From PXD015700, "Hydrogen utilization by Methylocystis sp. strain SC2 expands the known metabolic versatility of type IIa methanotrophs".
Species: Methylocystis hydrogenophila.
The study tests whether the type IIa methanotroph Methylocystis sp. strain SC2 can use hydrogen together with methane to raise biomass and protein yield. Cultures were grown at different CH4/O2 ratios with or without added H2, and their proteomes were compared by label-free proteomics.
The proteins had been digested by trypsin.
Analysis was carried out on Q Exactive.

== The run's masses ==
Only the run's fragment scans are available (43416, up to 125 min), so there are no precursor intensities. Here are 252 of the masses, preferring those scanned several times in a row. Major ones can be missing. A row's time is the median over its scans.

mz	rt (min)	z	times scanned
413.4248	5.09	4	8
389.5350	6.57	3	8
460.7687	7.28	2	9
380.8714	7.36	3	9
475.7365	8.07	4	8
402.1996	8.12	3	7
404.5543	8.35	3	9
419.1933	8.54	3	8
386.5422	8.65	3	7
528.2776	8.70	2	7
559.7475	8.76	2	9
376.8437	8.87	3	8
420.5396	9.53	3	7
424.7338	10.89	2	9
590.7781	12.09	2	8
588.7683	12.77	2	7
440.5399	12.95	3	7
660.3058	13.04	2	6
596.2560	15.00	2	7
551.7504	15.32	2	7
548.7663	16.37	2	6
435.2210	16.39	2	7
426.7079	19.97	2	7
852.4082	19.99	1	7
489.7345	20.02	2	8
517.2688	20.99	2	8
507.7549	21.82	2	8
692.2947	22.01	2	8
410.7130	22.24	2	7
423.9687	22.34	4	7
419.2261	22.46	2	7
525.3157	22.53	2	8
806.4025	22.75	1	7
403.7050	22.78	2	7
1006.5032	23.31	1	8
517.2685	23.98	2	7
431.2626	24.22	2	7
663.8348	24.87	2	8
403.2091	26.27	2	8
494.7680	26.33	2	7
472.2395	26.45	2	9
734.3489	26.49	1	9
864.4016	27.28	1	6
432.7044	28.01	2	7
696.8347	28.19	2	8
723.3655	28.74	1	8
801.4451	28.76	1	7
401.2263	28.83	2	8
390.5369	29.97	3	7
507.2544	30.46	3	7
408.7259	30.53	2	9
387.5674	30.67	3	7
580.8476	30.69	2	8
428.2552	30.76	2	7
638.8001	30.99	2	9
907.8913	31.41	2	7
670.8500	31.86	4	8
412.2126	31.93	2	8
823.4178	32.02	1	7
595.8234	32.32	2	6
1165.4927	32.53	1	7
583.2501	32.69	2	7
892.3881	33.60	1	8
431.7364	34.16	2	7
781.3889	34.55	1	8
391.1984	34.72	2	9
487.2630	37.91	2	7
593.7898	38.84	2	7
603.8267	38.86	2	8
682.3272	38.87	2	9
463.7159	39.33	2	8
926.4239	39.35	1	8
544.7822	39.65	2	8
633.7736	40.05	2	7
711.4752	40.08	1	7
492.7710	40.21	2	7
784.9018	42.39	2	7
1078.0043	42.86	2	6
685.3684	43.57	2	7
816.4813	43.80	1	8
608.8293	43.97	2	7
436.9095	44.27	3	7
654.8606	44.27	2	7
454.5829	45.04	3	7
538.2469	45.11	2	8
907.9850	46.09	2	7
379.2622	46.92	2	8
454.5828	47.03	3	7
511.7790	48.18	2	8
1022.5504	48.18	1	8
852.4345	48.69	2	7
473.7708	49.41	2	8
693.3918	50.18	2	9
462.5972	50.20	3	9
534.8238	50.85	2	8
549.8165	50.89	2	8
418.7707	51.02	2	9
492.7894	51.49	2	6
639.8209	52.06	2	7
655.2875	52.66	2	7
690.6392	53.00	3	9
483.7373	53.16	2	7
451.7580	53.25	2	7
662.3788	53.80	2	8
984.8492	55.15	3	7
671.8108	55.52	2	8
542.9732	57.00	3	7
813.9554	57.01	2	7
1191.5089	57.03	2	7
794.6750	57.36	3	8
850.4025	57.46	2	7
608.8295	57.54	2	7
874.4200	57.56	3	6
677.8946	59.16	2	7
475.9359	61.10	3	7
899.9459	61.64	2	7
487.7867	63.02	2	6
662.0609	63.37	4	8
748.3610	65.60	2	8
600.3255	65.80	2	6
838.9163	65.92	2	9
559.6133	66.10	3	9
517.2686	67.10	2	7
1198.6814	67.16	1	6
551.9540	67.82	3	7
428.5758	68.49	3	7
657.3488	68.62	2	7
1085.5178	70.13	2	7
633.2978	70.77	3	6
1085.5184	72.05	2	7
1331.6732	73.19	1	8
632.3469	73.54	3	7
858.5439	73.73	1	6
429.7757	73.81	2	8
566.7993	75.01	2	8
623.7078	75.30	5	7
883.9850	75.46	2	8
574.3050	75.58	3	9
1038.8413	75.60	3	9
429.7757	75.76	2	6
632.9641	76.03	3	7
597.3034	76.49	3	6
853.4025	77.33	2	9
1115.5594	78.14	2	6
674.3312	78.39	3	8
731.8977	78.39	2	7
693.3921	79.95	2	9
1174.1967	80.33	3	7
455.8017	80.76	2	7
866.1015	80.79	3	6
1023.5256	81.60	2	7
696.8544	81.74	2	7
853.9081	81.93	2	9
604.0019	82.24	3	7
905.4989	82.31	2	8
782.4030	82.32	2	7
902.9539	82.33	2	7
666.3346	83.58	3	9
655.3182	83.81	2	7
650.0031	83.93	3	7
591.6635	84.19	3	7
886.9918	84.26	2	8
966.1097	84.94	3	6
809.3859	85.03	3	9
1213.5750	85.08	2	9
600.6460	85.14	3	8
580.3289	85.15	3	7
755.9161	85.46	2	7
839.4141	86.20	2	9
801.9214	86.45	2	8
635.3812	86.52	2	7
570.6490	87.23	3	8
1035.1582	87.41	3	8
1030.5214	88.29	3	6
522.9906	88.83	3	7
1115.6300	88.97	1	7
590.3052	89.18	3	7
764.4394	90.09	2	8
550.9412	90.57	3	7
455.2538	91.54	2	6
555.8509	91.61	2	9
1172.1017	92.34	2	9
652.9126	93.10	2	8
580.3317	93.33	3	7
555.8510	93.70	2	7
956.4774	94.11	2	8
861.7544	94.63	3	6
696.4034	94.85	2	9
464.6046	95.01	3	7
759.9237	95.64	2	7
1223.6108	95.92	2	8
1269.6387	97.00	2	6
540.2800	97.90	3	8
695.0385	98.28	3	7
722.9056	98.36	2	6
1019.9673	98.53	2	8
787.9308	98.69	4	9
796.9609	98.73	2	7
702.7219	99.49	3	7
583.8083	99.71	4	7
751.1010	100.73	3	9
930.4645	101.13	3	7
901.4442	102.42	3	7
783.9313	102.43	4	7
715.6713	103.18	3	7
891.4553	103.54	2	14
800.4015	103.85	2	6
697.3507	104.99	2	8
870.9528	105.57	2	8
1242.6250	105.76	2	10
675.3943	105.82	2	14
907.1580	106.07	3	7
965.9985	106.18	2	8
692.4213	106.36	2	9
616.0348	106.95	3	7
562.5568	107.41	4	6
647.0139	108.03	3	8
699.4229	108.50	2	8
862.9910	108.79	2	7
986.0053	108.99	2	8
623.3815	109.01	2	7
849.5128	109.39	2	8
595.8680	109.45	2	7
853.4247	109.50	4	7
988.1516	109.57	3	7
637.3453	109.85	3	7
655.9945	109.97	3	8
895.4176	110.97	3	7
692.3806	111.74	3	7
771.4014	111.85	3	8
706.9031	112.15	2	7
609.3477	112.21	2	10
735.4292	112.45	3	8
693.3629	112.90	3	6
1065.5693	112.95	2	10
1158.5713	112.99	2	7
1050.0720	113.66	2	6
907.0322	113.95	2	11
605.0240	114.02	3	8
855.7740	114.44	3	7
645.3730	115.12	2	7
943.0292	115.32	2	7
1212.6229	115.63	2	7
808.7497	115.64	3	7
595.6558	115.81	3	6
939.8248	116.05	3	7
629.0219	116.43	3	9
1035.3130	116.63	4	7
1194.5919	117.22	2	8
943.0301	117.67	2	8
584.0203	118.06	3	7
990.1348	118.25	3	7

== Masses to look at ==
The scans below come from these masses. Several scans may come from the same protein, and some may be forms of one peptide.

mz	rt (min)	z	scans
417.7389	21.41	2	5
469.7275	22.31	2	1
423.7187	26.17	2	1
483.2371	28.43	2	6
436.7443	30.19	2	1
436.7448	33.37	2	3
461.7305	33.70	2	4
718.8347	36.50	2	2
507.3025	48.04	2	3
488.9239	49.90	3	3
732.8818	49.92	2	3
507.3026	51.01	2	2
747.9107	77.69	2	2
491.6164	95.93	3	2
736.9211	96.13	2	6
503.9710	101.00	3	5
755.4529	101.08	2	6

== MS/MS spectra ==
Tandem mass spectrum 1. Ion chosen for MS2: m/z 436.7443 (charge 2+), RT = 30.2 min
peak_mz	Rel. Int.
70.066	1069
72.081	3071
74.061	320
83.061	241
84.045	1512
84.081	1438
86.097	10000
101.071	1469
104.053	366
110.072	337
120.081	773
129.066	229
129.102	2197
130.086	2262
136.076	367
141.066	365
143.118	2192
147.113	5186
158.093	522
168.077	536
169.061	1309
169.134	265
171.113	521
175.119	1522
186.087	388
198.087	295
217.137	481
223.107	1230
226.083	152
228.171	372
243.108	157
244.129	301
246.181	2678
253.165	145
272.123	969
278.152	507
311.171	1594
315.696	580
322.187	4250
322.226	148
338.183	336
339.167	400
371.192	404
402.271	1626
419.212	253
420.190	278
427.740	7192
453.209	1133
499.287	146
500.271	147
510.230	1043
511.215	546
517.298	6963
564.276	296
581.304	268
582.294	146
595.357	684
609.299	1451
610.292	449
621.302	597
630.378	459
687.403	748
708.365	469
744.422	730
Peak labels:
147.113: y1
246.181: y2
402.271: y4
517.298: y5
630.378: y6
315.696: y6²⁺
687.403: y7
744.422: y8
186.087: b2
243.108: b3
129.102: y1-H2O
130.086: y1-NH3
228.171: y2-H2O
499.287: y5-H2O
500.271: y5-NH3
168.077: b2-H2O
169.061: b2-NH3
226.083: b3-NH3
338.183: b4-H2O
339.167: b4-NH3
453.209: b5-H2O
510.230: b6-H2O
511.215: b6-NH3
609.299: b7-H2O
708.365: b8-H2O
101.071: a1
158.093: a2
427.740: p-H2O²⁺
143.118: int. GL-CO
171.113: int. GL
272.123: int. DGV
371.192: int. DGVV
72.081: immonium V
84.045: immonium Q-NH3
84.081: immonium K-NH3
86.097: immonium L/I
Likeliest peptide: QGGLDGVVK [very strong]
From: DUF937 domain-containing protein (EHO51_15195, A0A3G8M9T5, Methylocystis rosea)

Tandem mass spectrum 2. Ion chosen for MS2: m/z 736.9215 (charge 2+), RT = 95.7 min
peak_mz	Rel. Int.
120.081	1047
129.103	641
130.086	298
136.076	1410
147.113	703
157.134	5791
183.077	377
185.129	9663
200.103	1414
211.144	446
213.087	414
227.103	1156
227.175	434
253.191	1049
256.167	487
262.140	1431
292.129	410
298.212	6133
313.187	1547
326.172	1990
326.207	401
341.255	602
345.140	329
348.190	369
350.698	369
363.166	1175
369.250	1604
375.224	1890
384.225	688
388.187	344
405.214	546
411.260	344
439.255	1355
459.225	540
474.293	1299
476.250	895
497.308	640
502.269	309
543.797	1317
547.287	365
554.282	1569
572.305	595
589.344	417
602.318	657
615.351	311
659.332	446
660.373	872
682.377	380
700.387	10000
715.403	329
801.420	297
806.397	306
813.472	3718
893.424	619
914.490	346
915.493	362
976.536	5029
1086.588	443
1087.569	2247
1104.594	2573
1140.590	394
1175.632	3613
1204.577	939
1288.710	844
Peak labels:
147.113: y1
262.140: y2
375.224: y3
474.293: y4
700.387: y6
350.698: y6²⁺
813.472: y7
976.536: y8
1104.594: y9
1175.632: y10
1288.710: y11
185.129: b2
298.212: b3
369.250: b4
497.308: b5
660.373: b6
129.103: y1-H2O
130.086: y1-NH3
682.377: y6-H2O
1086.588: y9-H2O
1087.569: y9-NH3
543.797: y9-H2O²⁺
157.134: a2
341.255: a4
200.103: int. AQ
211.144: int. LP
227.103: int. PE
227.175: int. LL
292.129: int. QY
313.187: int. LAQ
326.172: int. PEV
363.166: int. AQY
405.214: int. QYL
439.255: int. LPEV
476.250: int. LAQY
502.269: int. QYLP
554.282: int. PEVID
136.076: immonium Y
Likeliest peptide: ALLAQYLPEVIDK [very strong]
From: DUF937 domain-containing protein (EHO51_15195, A0A3G8M9T5, Methylocystis rosea)

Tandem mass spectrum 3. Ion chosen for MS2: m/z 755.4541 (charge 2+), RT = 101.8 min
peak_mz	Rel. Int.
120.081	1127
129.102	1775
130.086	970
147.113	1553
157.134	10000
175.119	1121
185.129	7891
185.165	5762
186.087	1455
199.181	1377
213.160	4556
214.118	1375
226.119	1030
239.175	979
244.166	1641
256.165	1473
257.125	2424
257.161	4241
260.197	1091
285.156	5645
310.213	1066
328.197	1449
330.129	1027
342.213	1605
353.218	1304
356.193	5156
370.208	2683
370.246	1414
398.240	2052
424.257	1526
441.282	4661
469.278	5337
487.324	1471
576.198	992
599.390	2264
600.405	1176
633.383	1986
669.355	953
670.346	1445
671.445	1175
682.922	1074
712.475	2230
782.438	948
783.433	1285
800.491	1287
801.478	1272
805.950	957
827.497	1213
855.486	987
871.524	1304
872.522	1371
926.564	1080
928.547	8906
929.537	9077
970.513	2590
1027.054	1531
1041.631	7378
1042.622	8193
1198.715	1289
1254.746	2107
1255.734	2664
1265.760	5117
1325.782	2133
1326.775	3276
Peak labels:
147.113: y1
260.197: y2
487.324: y4
600.405: y5
671.445: y6
800.491: y7
871.524: y8
928.547: y9
1041.631: y10
1254.746: y13
1325.782: y14
185.129: b2
256.165: b3
370.208: b5
469.278: b6
129.102: y1-H2O
130.086: y1-NH3
157.134: a2
342.213: a5
441.282: a6
186.087: int. AGG
214.118: int. GGV
285.156: int. AGGV
872.522: y8+i
1326.775: y14+i
Likeliest peptide: AIAGGVIGAEALNLIK [very strong]
From: DUF937 domain-containing protein (EHO51_15195, A0A3G8M9T5, Methylocystis rosea)

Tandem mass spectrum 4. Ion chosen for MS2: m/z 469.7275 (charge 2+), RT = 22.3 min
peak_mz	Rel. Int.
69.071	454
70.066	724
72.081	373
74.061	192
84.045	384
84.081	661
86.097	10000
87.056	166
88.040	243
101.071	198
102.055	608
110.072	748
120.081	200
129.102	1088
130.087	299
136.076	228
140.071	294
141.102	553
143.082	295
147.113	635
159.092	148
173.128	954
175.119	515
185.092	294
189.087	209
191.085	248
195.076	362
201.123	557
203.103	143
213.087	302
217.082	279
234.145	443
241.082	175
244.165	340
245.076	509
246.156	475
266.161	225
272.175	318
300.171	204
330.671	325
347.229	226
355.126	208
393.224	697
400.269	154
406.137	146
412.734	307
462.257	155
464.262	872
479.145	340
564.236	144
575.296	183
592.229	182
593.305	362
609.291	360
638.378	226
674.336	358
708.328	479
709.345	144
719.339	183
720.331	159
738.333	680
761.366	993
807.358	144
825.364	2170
Peak labels:
147.113: y1
234.145: y2
347.229: y3
462.257: y4
609.291: y5
738.333: y6
825.364: y7
201.123: b2
592.229: b5
129.102: y1-H2O
130.087: y1-NH3
674.336: y6-CH4SO
761.366: y7-CH4SO
807.358: y7-H2O
173.128: a2
564.236: a5
189.087: int. SE-CO
217.082: int. SE
479.145: int. SEM(ox)D
84.045: immonium E-H2O
84.081: immonium K-NH3
86.097: immonium L/I
88.040: immonium D
102.055: immonium E
Likeliest peptide: ISEM(ox)DISK [very strong]
From: DUF937 domain-containing protein (EHO51_15195, A0A3G8M9T5, Methylocystis rosea)

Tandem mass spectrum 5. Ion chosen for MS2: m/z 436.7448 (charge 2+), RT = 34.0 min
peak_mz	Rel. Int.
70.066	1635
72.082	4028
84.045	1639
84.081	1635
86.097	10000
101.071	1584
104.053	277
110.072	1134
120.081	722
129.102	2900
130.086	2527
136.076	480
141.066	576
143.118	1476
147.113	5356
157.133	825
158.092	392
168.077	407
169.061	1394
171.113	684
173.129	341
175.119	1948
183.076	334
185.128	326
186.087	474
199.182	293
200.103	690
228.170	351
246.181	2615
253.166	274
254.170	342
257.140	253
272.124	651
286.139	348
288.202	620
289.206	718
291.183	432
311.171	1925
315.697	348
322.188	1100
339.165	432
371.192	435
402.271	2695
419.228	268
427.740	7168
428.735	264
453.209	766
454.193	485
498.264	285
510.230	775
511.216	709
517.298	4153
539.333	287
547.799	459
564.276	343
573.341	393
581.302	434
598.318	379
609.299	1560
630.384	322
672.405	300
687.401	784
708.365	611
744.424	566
The same precursor as scan 1, but 4 min later. Shared peaks include scan 1's y1, y2, y4, y5, y6, y6²⁺, y7 and y8.
Peak labels:
147.113: y1
246.181: y2
402.271: y4
517.298: y5
630.384: y6
315.697: y6²⁺
687.401: y7
744.424: y8
186.087: b2
129.102: y1-H2O
130.086: y1-NH3
228.170: y2-H2O
168.077: b2-H2O
169.061: b2-NH3
339.165: b4-NH3
453.209: b5-H2O
454.193: b5-NH3
510.230: b6-H2O
511.216: b6-NH3
609.299: b7-H2O
708.365: b8-H2O
101.071: a1
158.092: a2
427.740: p-H2O²⁺
143.118: int. GL-CO
171.113: int. GL
272.124: int. DGV
286.139: int. GLD
371.192: int. DGVV
72.082: immonium V
84.045: immonium Q-NH3
84.081: immonium K-NH3
86.097: immonium L/I
Likeliest peptide: QGGLDGVVK [very strong]
From: DUF937 domain-containing protein (EHO51_15195, A0A3G8M9T5, Methylocystis rosea)

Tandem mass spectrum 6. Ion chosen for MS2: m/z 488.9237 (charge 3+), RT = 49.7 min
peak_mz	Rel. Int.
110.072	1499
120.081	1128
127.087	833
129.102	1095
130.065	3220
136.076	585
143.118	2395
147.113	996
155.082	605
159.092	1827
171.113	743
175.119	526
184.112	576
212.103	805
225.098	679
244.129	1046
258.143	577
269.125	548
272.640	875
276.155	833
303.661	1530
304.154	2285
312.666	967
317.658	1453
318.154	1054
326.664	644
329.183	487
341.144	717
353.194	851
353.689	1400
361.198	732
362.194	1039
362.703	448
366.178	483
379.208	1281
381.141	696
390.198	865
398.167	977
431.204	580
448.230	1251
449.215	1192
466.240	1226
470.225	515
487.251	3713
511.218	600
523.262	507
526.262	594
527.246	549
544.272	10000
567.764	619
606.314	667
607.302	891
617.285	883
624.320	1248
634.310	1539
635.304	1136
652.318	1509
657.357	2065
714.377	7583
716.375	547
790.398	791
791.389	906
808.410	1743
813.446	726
Peak labels:
147.113: y1
276.155: y2
390.198: y3
487.251: y4
244.129: y4²⁺
544.272: y5
272.640: y5²⁺
657.357: y6
329.183: y6²⁺
714.377: y7
813.446: y8
379.208: b3
466.240: b4
652.318: b5
326.664: b5²⁺
808.410: b7
129.102: y1-H2O
258.143: y2-H2O
470.225: y4-NH3
526.262: y5-H2O
527.246: y5-NH3
361.198: b3-H2O
448.230: b4-H2O
449.215: b4-NH3
634.310: b5-H2O
317.658: b5-H2O²⁺
318.154: b5-NH3²⁺
790.398: b7-H2O
791.389: b7-NH3
624.320: a5
127.087: int. GP-CO
143.118: int. GL-CO
155.082: int. GP
171.113: int. GL
212.103: int. PN
225.098: int. HS
269.125: int. GPN
341.144: int. PNE
398.167: int. GPNE
110.072: immonium H
159.092: immonium W
Likeliest peptide: QIHSWVGLGPNEK [very strong]
From: DUF937 domain-containing protein (EHO51_15195, A0A3G8M9T5, Methylocystis rosea)

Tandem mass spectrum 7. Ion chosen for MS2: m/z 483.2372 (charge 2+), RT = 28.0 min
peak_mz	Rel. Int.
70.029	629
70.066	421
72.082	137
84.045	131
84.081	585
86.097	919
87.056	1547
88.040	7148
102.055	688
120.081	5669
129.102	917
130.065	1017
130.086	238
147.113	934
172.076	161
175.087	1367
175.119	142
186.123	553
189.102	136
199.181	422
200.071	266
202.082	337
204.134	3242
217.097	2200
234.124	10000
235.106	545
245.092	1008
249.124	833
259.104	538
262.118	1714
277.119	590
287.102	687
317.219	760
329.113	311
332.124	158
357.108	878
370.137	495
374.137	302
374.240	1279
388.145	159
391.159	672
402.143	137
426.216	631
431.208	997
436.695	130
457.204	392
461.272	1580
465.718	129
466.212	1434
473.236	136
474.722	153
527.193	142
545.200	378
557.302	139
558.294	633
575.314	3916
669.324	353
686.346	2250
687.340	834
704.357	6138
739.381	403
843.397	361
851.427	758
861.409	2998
Peak labels:
147.113: y1
204.134: y2
317.219: y3
374.240: y4
461.272: y5
575.314: y6
704.357: y7
851.427: y8
426.216: y8²⁺
262.118: b2
391.159: b3
129.102: y1-H2O
130.086: y1-NH3
186.123: y2-H2O
557.302: y6-H2O
558.294: y6-NH3
686.346: y7-H2O
245.092: b2-NH3
374.137: b3-NH3
87.056: a1
234.124: a2
474.722: p-NH3²⁺
202.082: int. NS
249.124: int. FE-CO
259.104: int. NSG
277.119: int. FE
388.145: int. ENSG
84.045: immonium E-H2O
84.081: immonium K-NH3
86.097: immonium L/I
102.055: immonium E
120.081: immonium F
Likeliest peptide: NFENSGLGK [very strong]
From: DUF937 domain-containing protein (EHO51_15195, A0A3G8M9T5, Methylocystis rosea)

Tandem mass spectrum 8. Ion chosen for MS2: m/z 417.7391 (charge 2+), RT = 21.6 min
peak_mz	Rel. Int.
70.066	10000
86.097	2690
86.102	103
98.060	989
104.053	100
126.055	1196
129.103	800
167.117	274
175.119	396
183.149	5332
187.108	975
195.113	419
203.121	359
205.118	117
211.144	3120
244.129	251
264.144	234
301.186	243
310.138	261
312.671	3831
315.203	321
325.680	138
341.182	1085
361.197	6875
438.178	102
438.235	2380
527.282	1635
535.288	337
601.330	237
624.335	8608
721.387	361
Peak labels:
187.108: y2
315.203: y3
527.282: y5
264.144: y5²⁺
624.335: y6
312.671: y6²⁺
721.387: y7
361.197: y7²⁺
211.144: b2
183.149: a2
167.117: int. PP-CO
195.113: int. PP
244.129: int. DK
310.138: int. PPD
341.182: int. PDK
438.235: int. PPDK
535.288: int. PPPDK
70.066: immonium P
86.097: immonium L/I
Likeliest peptide: LPPPDKPA [very strong]
From: DUF937 domain-containing protein (EHO51_15195, A0A3G8M9T5, Methylocystis rosea)

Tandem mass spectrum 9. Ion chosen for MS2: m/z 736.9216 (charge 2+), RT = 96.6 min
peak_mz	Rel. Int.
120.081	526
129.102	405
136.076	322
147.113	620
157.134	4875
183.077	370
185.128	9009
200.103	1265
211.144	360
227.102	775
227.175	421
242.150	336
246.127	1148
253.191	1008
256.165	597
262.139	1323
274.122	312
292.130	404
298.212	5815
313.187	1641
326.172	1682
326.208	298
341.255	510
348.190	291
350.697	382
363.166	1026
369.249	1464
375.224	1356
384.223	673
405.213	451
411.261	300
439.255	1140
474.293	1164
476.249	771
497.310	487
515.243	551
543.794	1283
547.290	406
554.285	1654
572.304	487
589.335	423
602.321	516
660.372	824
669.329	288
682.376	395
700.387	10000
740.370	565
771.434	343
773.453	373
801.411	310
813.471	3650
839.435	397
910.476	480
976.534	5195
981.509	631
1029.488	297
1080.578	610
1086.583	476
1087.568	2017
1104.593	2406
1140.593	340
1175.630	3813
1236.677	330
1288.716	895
Same precursor as scan 2. Recurring here: that scan's y4, y6, y6²⁺, y7, y8, y9, y10 and y11.
Peak labels:
147.113: y1
262.139: y2
375.224: y3
474.293: y4
700.387: y6
350.697: y6²⁺
813.471: y7
976.534: y8
1104.593: y9
1175.630: y10
1288.716: y11
185.128: b2
298.212: b3
369.249: b4
497.310: b5
660.372: b6
773.453: b7
129.102: y1-H2O
682.376: y6-H2O
1086.583: y9-H2O
1087.568: y9-NH3
543.794: y9-H2O²⁺
157.134: a2
341.255: a4
200.103: int. AQ
211.144: int. LP
227.102: int. PE
227.175: int. LL
292.130: int. QY
313.187: int. LAQ
326.172: int. PEV
363.166: int. AQY
405.213: int. QYL
439.255: int. LPEV
476.249: int. LAQY
554.285: int. PEVID
136.076: immonium Y
Likeliest peptide: ALLAQYLPEVIDK [very strong]
From: DUF937 domain-containing protein (EHO51_15195, A0A3G8M9T5, Methylocystis rosea)

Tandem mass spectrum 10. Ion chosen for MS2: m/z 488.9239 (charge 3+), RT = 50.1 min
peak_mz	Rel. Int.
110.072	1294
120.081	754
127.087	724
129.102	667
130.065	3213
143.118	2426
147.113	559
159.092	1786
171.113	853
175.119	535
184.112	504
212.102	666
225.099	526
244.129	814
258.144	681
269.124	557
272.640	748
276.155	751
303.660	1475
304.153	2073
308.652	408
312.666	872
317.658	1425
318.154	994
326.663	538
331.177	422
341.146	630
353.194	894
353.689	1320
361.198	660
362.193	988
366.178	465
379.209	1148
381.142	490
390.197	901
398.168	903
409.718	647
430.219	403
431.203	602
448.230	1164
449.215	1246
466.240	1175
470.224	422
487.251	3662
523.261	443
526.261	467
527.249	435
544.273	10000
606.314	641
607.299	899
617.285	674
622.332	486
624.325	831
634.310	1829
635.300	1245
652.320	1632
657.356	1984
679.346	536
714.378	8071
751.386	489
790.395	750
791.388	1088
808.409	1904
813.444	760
The same precursor as scan 6 and at about the same time. The peaks in common include scan 6's y3, y4, y4²⁺, y5, y5²⁺, y6, y7 and y8.
Peak labels:
147.113: y1
276.155: y2
390.197: y3
487.251: y4
244.129: y4²⁺
544.273: y5
272.640: y5²⁺
657.356: y6
714.378: y7
813.444: y8
379.209: b3
466.240: b4
652.320: b5
326.663: b5²⁺
751.386: b6
808.409: b7
129.102: y1-H2O
258.144: y2-H2O
470.224: y4-NH3
526.261: y5-H2O
527.249: y5-NH3
361.198: b3-H2O
448.230: b4-H2O
449.215: b4-NH3
634.310: b5-H2O
635.300: b5-NH3
317.658: b5-H2O²⁺
318.154: b5-NH3²⁺
790.395: b7-H2O
791.388: b7-NH3
624.325: a5
143.118: int. GL-CO
171.113: int. GL
212.102: int. PN
225.099: int. HS
269.124: int. GPN
341.146: int. PNE
398.168: int. GPNE
110.072: immonium H
159.092: immonium W
Likeliest peptide: QIHSWVGLGPNEK [very strong]
From: DUF937 domain-containing protein (EHO51_15195, A0A3G8M9T5, Methylocystis rosea)

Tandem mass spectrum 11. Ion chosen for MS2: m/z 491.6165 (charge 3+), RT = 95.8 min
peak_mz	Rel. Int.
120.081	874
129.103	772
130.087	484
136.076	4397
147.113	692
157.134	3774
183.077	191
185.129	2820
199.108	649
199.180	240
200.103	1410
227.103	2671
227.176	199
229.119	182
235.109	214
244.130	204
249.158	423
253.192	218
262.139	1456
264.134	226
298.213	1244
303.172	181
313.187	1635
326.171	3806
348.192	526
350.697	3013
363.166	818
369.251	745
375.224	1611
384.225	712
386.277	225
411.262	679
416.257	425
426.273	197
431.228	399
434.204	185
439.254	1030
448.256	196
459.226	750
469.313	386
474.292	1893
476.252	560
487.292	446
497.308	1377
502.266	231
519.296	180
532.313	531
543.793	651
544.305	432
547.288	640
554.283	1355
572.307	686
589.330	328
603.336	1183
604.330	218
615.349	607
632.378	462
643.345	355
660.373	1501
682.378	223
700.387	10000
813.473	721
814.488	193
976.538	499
Same neutral mass as scan 2, at another charge and at about the same time. Shared peaks include that scan's y1, y2, y3, y4, y6, y6²⁺, y7 and y8.
Peak labels:
147.113: y1
262.139: y2
375.224: y3
474.292: y4
603.336: y5
700.387: y6
350.697: y6²⁺
813.473: y7
976.538: y8
185.129: b2
298.213: b3
369.251: b4
497.308: b5
660.373: b6
129.103: y1-H2O
130.087: y1-NH3
244.130: y2-H2O
682.378: y6-H2O
543.793: y9-H2O²⁺
643.345: b6-NH3
157.134: a2
469.313: a5
632.378: a6
199.108: int. PE-CO
199.180: int. LL-CO
200.103: int. AQ
227.103: int. PE
227.176: int. LL
229.119: int. EV
313.187: int. LAQ
326.171: int. PEV
363.166: int. AQY
426.273: int. LLAQ
439.254: int. LPEV
476.252: int. LAQY
502.266: int. QYLP
554.283: int. PEVID
136.076: immonium Y
Likeliest peptide: ALLAQYLPEVIDK [very strong]
From: DUF937 domain-containing protein (EHO51_15195, A0A3G8M9T5, Methylocystis rosea)

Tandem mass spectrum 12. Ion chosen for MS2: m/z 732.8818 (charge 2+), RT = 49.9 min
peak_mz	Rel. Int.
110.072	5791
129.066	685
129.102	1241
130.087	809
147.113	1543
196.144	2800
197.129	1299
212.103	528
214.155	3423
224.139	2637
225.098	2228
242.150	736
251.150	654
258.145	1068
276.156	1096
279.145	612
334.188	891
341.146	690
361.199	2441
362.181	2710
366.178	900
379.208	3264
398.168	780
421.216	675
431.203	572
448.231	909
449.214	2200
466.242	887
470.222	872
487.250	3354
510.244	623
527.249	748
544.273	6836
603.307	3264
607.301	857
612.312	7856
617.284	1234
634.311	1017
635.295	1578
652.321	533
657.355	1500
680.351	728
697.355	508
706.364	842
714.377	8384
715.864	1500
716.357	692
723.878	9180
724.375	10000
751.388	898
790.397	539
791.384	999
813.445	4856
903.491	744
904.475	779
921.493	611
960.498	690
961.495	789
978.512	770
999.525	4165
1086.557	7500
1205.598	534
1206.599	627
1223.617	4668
The same neutral mass as scan 6, at another charge and at about the same time. Recurring here: scan 6's b5, y1, y2, y4, y5, y6, y7 and y8.
Peak labels:
147.113: y1
276.156: y2
487.250: y4
544.273: y5
657.355: y6
714.377: y7
813.445: y8
999.525: y9
1086.557: y10
1223.617: y11
612.312: y11²⁺
242.150: b2
379.208: b3
466.242: b4
652.321: b5
751.388: b6
921.493: b8
978.512: b9
129.102: y1-H2O
130.087: y1-NH3
258.145: y2-H2O
470.222: y4-NH3
527.249: y5-NH3
697.355: y7-NH3
1205.598: y11-H2O
1206.599: y11-NH3
603.307: y11-H2O²⁺
224.139: b2-H2O
361.199: b3-H2O
362.181: b3-NH3
448.231: b4-H2O
449.214: b4-NH3
634.311: b5-H2O
635.295: b5-NH3
790.397: b7-H2O
791.384: b7-NH3
903.491: b8-H2O
904.475: b8-NH3
960.498: b9-H2O
961.495: b9-NH3
214.155: a2
723.878: p-H2O²⁺
724.375: p-NH3²⁺
212.103: int. PN
225.098: int. HS
251.150: int. IH
341.146: int. PNE
398.168: int. GPNE
510.244: int. HSWV
110.072: immonium H
Likeliest peptide: QIHSWVGLGPNEK [very strong]
From: DUF937 domain-containing protein (EHO51_15195, A0A3G8M9T5, Methylocystis rosea)

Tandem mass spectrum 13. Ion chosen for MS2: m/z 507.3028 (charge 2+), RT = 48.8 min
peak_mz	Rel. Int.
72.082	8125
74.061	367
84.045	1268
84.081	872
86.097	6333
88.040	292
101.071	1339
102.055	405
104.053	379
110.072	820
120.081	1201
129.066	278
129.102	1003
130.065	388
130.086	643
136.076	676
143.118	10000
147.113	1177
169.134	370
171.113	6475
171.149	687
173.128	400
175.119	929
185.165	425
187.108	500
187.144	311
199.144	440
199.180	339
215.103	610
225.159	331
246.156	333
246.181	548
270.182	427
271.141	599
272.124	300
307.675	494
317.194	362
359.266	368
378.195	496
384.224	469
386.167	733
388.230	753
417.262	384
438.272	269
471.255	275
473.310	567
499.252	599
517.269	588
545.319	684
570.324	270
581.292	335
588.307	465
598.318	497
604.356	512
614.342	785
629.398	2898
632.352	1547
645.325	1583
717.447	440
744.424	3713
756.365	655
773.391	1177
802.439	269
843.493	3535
Peak labels:
147.113: y1
246.181: y2
359.266: y3
473.310: y4
629.398: y6
744.424: y7
843.493: y8
171.113: b2
270.182: b3
129.102: y1-H2O
130.086: y1-NH3
143.118: a2
171.149: int. VV-CO
187.108: int. VD-CO
199.144: int. VV
215.103: int. VD
271.141: int. GVN
272.124: int. VDG
384.224: int. GVNI
386.167: int. DGVN
72.082: immonium V
84.081: immonium K-NH3
86.097: immonium L/I
88.040: immonium D
Likeliest peptide: AVVDGVNIVK [very strong]
From: a variant or close relative of Large ribosomal subunit protein uL24 (rplX, A0A9W6LTC1, Methylocystis echinoides)

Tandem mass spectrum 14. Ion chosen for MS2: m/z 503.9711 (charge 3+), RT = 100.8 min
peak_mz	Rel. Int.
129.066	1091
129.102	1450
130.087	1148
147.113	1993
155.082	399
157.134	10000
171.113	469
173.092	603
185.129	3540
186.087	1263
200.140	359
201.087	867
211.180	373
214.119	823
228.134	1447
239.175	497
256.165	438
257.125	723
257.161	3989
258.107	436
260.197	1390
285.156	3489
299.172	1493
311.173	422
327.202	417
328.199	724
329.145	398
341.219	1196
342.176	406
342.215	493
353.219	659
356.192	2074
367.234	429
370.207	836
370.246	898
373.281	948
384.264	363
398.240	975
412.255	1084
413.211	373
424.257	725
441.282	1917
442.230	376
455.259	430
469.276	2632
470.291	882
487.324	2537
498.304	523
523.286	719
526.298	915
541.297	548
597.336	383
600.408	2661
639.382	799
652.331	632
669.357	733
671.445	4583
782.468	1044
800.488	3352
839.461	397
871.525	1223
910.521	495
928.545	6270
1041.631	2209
The same neutral mass as scan 3, at another charge. Shared peaks include scan 3's y2, y4, y5, y6, y7, y8, y9 and y10.
Peak labels:
147.113: y1
260.197: y2
373.281: y3
487.324: y4
600.408: y5
671.445: y6
800.488: y7
871.525: y8
928.545: y9
1041.631: y10
185.129: b2
256.165: b3
370.207: b5
469.276: b6
639.382: b8
839.461: b10
129.102: y1-H2O
130.087: y1-NH3
157.134: a2
342.215: a5
441.282: a6
129.066: int. AG
171.113: int. IG
173.092: int. AE-CO
186.087: int. AGG
200.140: int. LN-CO
201.087: int. AE
214.119: int. GGV
228.134: int. LN
258.107: int. GAE
285.156: int. AGGV
299.172: int. ALN
327.202: int. GGVI
329.145: int. GAEA
341.219: int. LNL
412.255: int. ALNL
Likeliest peptide: AIAGGVIGAEALNLIK [very strong]
From: DUF937 domain-containing protein (EHO51_15195, A0A3G8M9T5, Methylocystis rosea)

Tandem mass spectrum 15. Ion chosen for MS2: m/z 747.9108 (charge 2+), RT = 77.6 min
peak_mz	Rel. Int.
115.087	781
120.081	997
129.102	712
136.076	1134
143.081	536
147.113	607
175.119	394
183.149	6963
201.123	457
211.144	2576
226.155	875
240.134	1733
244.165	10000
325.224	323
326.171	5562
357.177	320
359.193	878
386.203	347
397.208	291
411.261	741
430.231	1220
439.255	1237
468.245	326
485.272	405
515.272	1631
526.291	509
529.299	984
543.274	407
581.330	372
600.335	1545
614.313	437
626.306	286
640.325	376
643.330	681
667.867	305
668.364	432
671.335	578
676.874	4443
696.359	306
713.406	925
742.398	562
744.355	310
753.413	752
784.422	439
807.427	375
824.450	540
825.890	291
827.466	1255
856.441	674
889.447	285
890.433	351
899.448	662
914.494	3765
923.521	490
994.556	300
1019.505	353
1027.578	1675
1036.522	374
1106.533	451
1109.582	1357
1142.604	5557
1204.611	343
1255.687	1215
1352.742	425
Peak labels:
147.113: y1
244.165: y2
359.193: y3
430.231: y4
529.299: y5
600.335: y6
827.466: y8
914.494: y9
1027.578: y10
1142.604: y11
1255.687: y12
1352.742: y13
676.874: y13²⁺
143.081: b2
240.134: b3
468.245: b5
581.330: b6
668.364: b7
129.102: y1-H2O
226.155: y2-H2O
667.867: y13-H2O²⁺
115.087: a2
183.149: int. PI-CO
201.123: int. LS
211.144: int. PI
326.171: int. PID
357.177: int. AVAD
386.203: int. SNLA
397.208: int. APID
439.255: int. PIDL
640.325: int. PIDLSN
Likeliest peptide: AAPIDLSNLAVADPK [very strong]
From: Large ribosomal subunit protein uL24 (rplX, A0A9W6LTC1, Methylocystis echinoides)

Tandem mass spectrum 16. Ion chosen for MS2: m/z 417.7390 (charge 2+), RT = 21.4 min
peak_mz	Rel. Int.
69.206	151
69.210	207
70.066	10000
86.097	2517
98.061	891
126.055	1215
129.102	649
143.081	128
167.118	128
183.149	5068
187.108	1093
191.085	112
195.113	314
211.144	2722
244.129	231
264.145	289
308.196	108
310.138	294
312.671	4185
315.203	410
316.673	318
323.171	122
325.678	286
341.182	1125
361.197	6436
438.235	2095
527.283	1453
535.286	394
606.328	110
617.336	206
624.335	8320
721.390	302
Same precursor as scan 8 and at about the same time. Shared peaks include that scan's y2, y3, y5, y5²⁺, y6, y6²⁺, y7 and y7²⁺.
Peak labels:
187.108: y2
315.203: y3
527.283: y5
264.145: y5²⁺
624.335: y6
312.671: y6²⁺
721.390: y7
361.197: y7²⁺
211.144: b2
308.196: b3
606.328: y6-H2O
183.149: a2
167.118: int. PP-CO
195.113: int. PP
244.129: int. DK
310.138: int. PPD
341.182: int. PDK
438.235: int. PPDK
535.286: int. PPPDK
70.066: immonium P
86.097: immonium L/I
Likeliest peptide: LPPPDKPA [very strong]
From: DUF937 domain-containing protein (EHO51_15195, A0A3G8M9T5, Methylocystis rosea)

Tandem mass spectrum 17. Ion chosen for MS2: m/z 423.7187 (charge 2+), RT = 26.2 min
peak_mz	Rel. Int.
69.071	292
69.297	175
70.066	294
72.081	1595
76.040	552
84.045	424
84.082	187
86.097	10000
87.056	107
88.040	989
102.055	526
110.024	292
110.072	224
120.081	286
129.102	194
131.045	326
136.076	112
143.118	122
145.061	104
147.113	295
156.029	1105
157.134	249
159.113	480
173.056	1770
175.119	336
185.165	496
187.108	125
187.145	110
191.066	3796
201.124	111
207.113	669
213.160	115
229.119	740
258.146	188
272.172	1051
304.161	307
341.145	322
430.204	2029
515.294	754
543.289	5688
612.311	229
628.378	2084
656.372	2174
Peak labels:
76.040: y1
191.066: y2
430.204: b4
543.289: b5
656.372: b6
173.056: y2-H2O
515.294: a5
628.378: a6
145.061: int. SG
201.124: int. ID-CO
229.119: int. ID
84.045: immonium E-H2O
86.097: immonium L/I
88.040: immonium D
102.055: immonium E
Likeliest peptide: RSGELIDG [strong]
From: Large ribosomal subunit protein uL24 (rplX, A0A9W6LTC1, Methylocystis echinoides)

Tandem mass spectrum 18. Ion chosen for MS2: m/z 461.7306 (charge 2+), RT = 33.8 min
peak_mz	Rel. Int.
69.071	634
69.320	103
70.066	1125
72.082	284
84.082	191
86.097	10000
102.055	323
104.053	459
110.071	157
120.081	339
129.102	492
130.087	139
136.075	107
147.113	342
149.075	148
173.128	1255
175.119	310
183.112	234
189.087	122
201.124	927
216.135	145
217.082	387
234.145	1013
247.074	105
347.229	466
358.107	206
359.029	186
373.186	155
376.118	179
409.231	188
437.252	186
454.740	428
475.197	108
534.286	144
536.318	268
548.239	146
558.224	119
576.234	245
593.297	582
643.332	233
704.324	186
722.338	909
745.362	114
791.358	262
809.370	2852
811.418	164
Against scan 4, this peptide measures about 15.99 Da lighter. Recurring here: that scan's b2, y1, y2 and y3. Shifted by that mass: that scan's b5 to 576.234, y5 to 593.297, y6 to 722.338, y7 to 809.370.
Peak labels:
147.113: y1
234.145: y2
347.229: y3
593.297: y5
722.338: y6
809.370: y7
201.124: b2
576.234: b5
129.102: y1-H2O
130.087: y1-NH3
216.135: y2-H2O
704.324: y6-H2O
791.358: y7-H2O
183.112: b2-H2O
558.224: b5-H2O
173.128: a2
548.239: a5
189.087: int. SE-CO
217.082: int. SE
247.074: int. MD
358.107: int. EMD-H2O
376.118: int. EMD
84.082: immonium K-NH3
86.097: immonium L/I
102.055: immonium E
104.053: immonium M
Likeliest peptide: ISEMDISK [very strong]
From: DUF937 domain-containing protein (EHO51_15195, A0A3G8M9T5, Methylocystis rosea)

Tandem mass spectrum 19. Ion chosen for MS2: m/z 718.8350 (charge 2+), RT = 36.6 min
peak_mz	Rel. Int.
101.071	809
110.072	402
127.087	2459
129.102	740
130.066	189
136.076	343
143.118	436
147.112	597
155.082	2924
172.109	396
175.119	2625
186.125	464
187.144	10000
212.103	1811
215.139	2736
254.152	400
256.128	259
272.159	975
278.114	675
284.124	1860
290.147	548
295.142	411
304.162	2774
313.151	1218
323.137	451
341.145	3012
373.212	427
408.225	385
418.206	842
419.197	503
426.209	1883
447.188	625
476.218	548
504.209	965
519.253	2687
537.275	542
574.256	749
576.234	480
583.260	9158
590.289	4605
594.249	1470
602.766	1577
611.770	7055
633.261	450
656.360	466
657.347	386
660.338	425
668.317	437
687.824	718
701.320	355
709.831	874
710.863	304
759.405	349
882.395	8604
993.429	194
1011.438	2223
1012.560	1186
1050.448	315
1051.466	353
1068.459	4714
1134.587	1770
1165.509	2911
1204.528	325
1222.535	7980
Peak labels: none made
Likeliest peptide: no peptide assigned

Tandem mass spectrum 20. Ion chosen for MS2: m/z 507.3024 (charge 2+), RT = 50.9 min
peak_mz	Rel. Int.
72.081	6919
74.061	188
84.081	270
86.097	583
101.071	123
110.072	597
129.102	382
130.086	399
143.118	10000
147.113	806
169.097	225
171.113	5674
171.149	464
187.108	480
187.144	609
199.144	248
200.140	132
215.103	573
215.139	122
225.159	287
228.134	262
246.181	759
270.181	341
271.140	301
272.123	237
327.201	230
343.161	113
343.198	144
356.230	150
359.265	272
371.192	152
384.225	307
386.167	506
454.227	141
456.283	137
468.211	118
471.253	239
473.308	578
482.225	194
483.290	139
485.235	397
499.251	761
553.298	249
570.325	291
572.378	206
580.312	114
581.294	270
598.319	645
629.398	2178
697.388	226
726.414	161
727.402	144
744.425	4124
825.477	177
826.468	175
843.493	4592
The same precursor as scan 13, but 2 min later. Recurring here: that scan's b3, y1, y2, y3, y4, y6, y7 and y8.
Peak labels:
147.113: y1
246.181: y2
359.265: y3
473.308: y4
572.378: y5
629.398: y6
744.425: y7
843.493: y8
171.113: b2
270.181: b3
129.102: y1-H2O
130.086: y1-NH3
456.283: y4-NH3
726.414: y7-H2O
727.402: y7-NH3
825.477: y8-H2O
826.468: y8-NH3
143.118: a2
171.149: int. VV-CO
187.108: int. VD-CO
199.144: int. VV
200.140: int. NI-CO
215.103: int. VD
228.134: int. NI
271.140: int. GVN
272.123: int. VDG
327.201: int. VNI
371.192: int. VVDG
384.225: int. GVNI
386.167: int. DGVN
72.081: immonium V
84.081: immonium K-NH3
86.097: immonium L/I
Likeliest peptide: AVVDGVNIVK [very strong]
From: a variant or close relative of Large ribosomal subunit protein uL24 (rplX, A0A9W6LTC1, Methylocystis echinoides)

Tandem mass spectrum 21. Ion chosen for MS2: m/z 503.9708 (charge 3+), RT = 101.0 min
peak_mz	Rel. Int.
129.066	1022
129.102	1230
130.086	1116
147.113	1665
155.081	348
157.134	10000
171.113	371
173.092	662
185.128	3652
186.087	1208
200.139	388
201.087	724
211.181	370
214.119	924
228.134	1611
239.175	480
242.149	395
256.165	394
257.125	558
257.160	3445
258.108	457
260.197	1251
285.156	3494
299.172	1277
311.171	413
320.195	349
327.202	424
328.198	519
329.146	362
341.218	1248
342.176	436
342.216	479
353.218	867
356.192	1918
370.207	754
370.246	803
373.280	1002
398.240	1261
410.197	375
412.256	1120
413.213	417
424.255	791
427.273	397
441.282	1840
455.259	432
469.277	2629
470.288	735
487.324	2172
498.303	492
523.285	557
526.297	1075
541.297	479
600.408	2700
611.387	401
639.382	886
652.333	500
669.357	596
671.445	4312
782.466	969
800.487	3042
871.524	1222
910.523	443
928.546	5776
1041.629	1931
The same precursor as scan 14 and at about the same time. Shared peaks include that scan's y3, y4, y5, y6, y7, y8, y9 and y10.
Peak labels:
147.113: y1
260.197: y2
373.280: y3
487.324: y4
600.408: y5
671.445: y6
800.487: y7
871.524: y8
928.546: y9
1041.629: y10
185.128: b2
256.165: b3
370.207: b5
469.277: b6
639.382: b8
129.102: y1-H2O
130.086: y1-NH3
157.134: a2
342.216: a5
441.282: a6
611.387: a8
129.066: int. AG
171.113: int. IG
173.092: int. AE-CO
186.087: int. AGG
200.139: int. LN-CO
201.087: int. AE
214.119: int. GGV
228.134: int. LN
242.149: int. IAG
258.108: int. GAE
285.156: int. AGGV
299.172: int. ALN
327.202: int. GGVI
329.146: int. GAEA
341.218: int. LNL
412.256: int. ALNL
Likeliest peptide: AIAGGVIGAEALNLIK [very strong]
From: DUF937 domain-containing protein (EHO51_15195, A0A3G8M9T5, Methylocystis rosea)

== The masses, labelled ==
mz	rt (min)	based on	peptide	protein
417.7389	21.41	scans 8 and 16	LPPPDKPA	DUF937 domain-containing protein (A0A3G8M9T5)
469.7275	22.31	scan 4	ISEM(ox)DISK	DUF937 domain-containing protein (A0A3G8M9T5)
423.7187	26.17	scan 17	RSGELIDG	rplX
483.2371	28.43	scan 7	NFENSGLGK	DUF937 domain-containing protein (A0A3G8M9T5)
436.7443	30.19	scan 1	QGGLDGVVK	DUF937 domain-containing protein (A0A3G8M9T5)
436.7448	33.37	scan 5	QGGLDGVVK	DUF937 domain-containing protein (A0A3G8M9T5)
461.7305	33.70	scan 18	ISEMDISK	DUF937 domain-containing protein (A0A3G8M9T5)
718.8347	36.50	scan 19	no label	-
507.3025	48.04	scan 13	AVVDGVNIVK	a variant or close relative of rplX
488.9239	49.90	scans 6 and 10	QIHSWVGLGPNEK	DUF937 domain-containing protein (A0A3G8M9T5)
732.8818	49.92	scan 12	QIHSWVGLGPNEK	DUF937 domain-containing protein (A0A3G8M9T5)
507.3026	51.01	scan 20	AVVDGVNIVK	a variant or close relative of rplX
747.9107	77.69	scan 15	AAPIDLSNLAVADPK	rplX
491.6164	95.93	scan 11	ALLAQYLPEVIDK	DUF937 domain-containing protein (A0A3G8M9T5)
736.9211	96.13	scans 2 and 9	ALLAQYLPEVIDK	DUF937 domain-containing protein (A0A3G8M9T5)
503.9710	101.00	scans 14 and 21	AIAGGVIGAEALNLIK	DUF937 domain-containing protein (A0A3G8M9T5)
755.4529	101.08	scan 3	AIAGGVIGAEALNLIK	DUF937 domain-containing protein (A0A3G8M9T5)

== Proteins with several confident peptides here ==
- Scans 1, 2, 3, 4, 5, 6, 7, 8, 9, 10, 11, 12, 14, 16, 18 and 21: 7 peptides of DUF937 domain-containing protein (EHO51_15195, A0A3G8M9T5, Methylocystis rosea). These scans cover residues 6-21, 27-65, 88-100 and 107-114 of its 114 residues.
- Scans 13, 15, 17 and 20: 3 peptides of Large ribosomal subunit protein uL24 (rplX, A0A9W6LTC1, Methylocystis echinoides) or of its close relatives.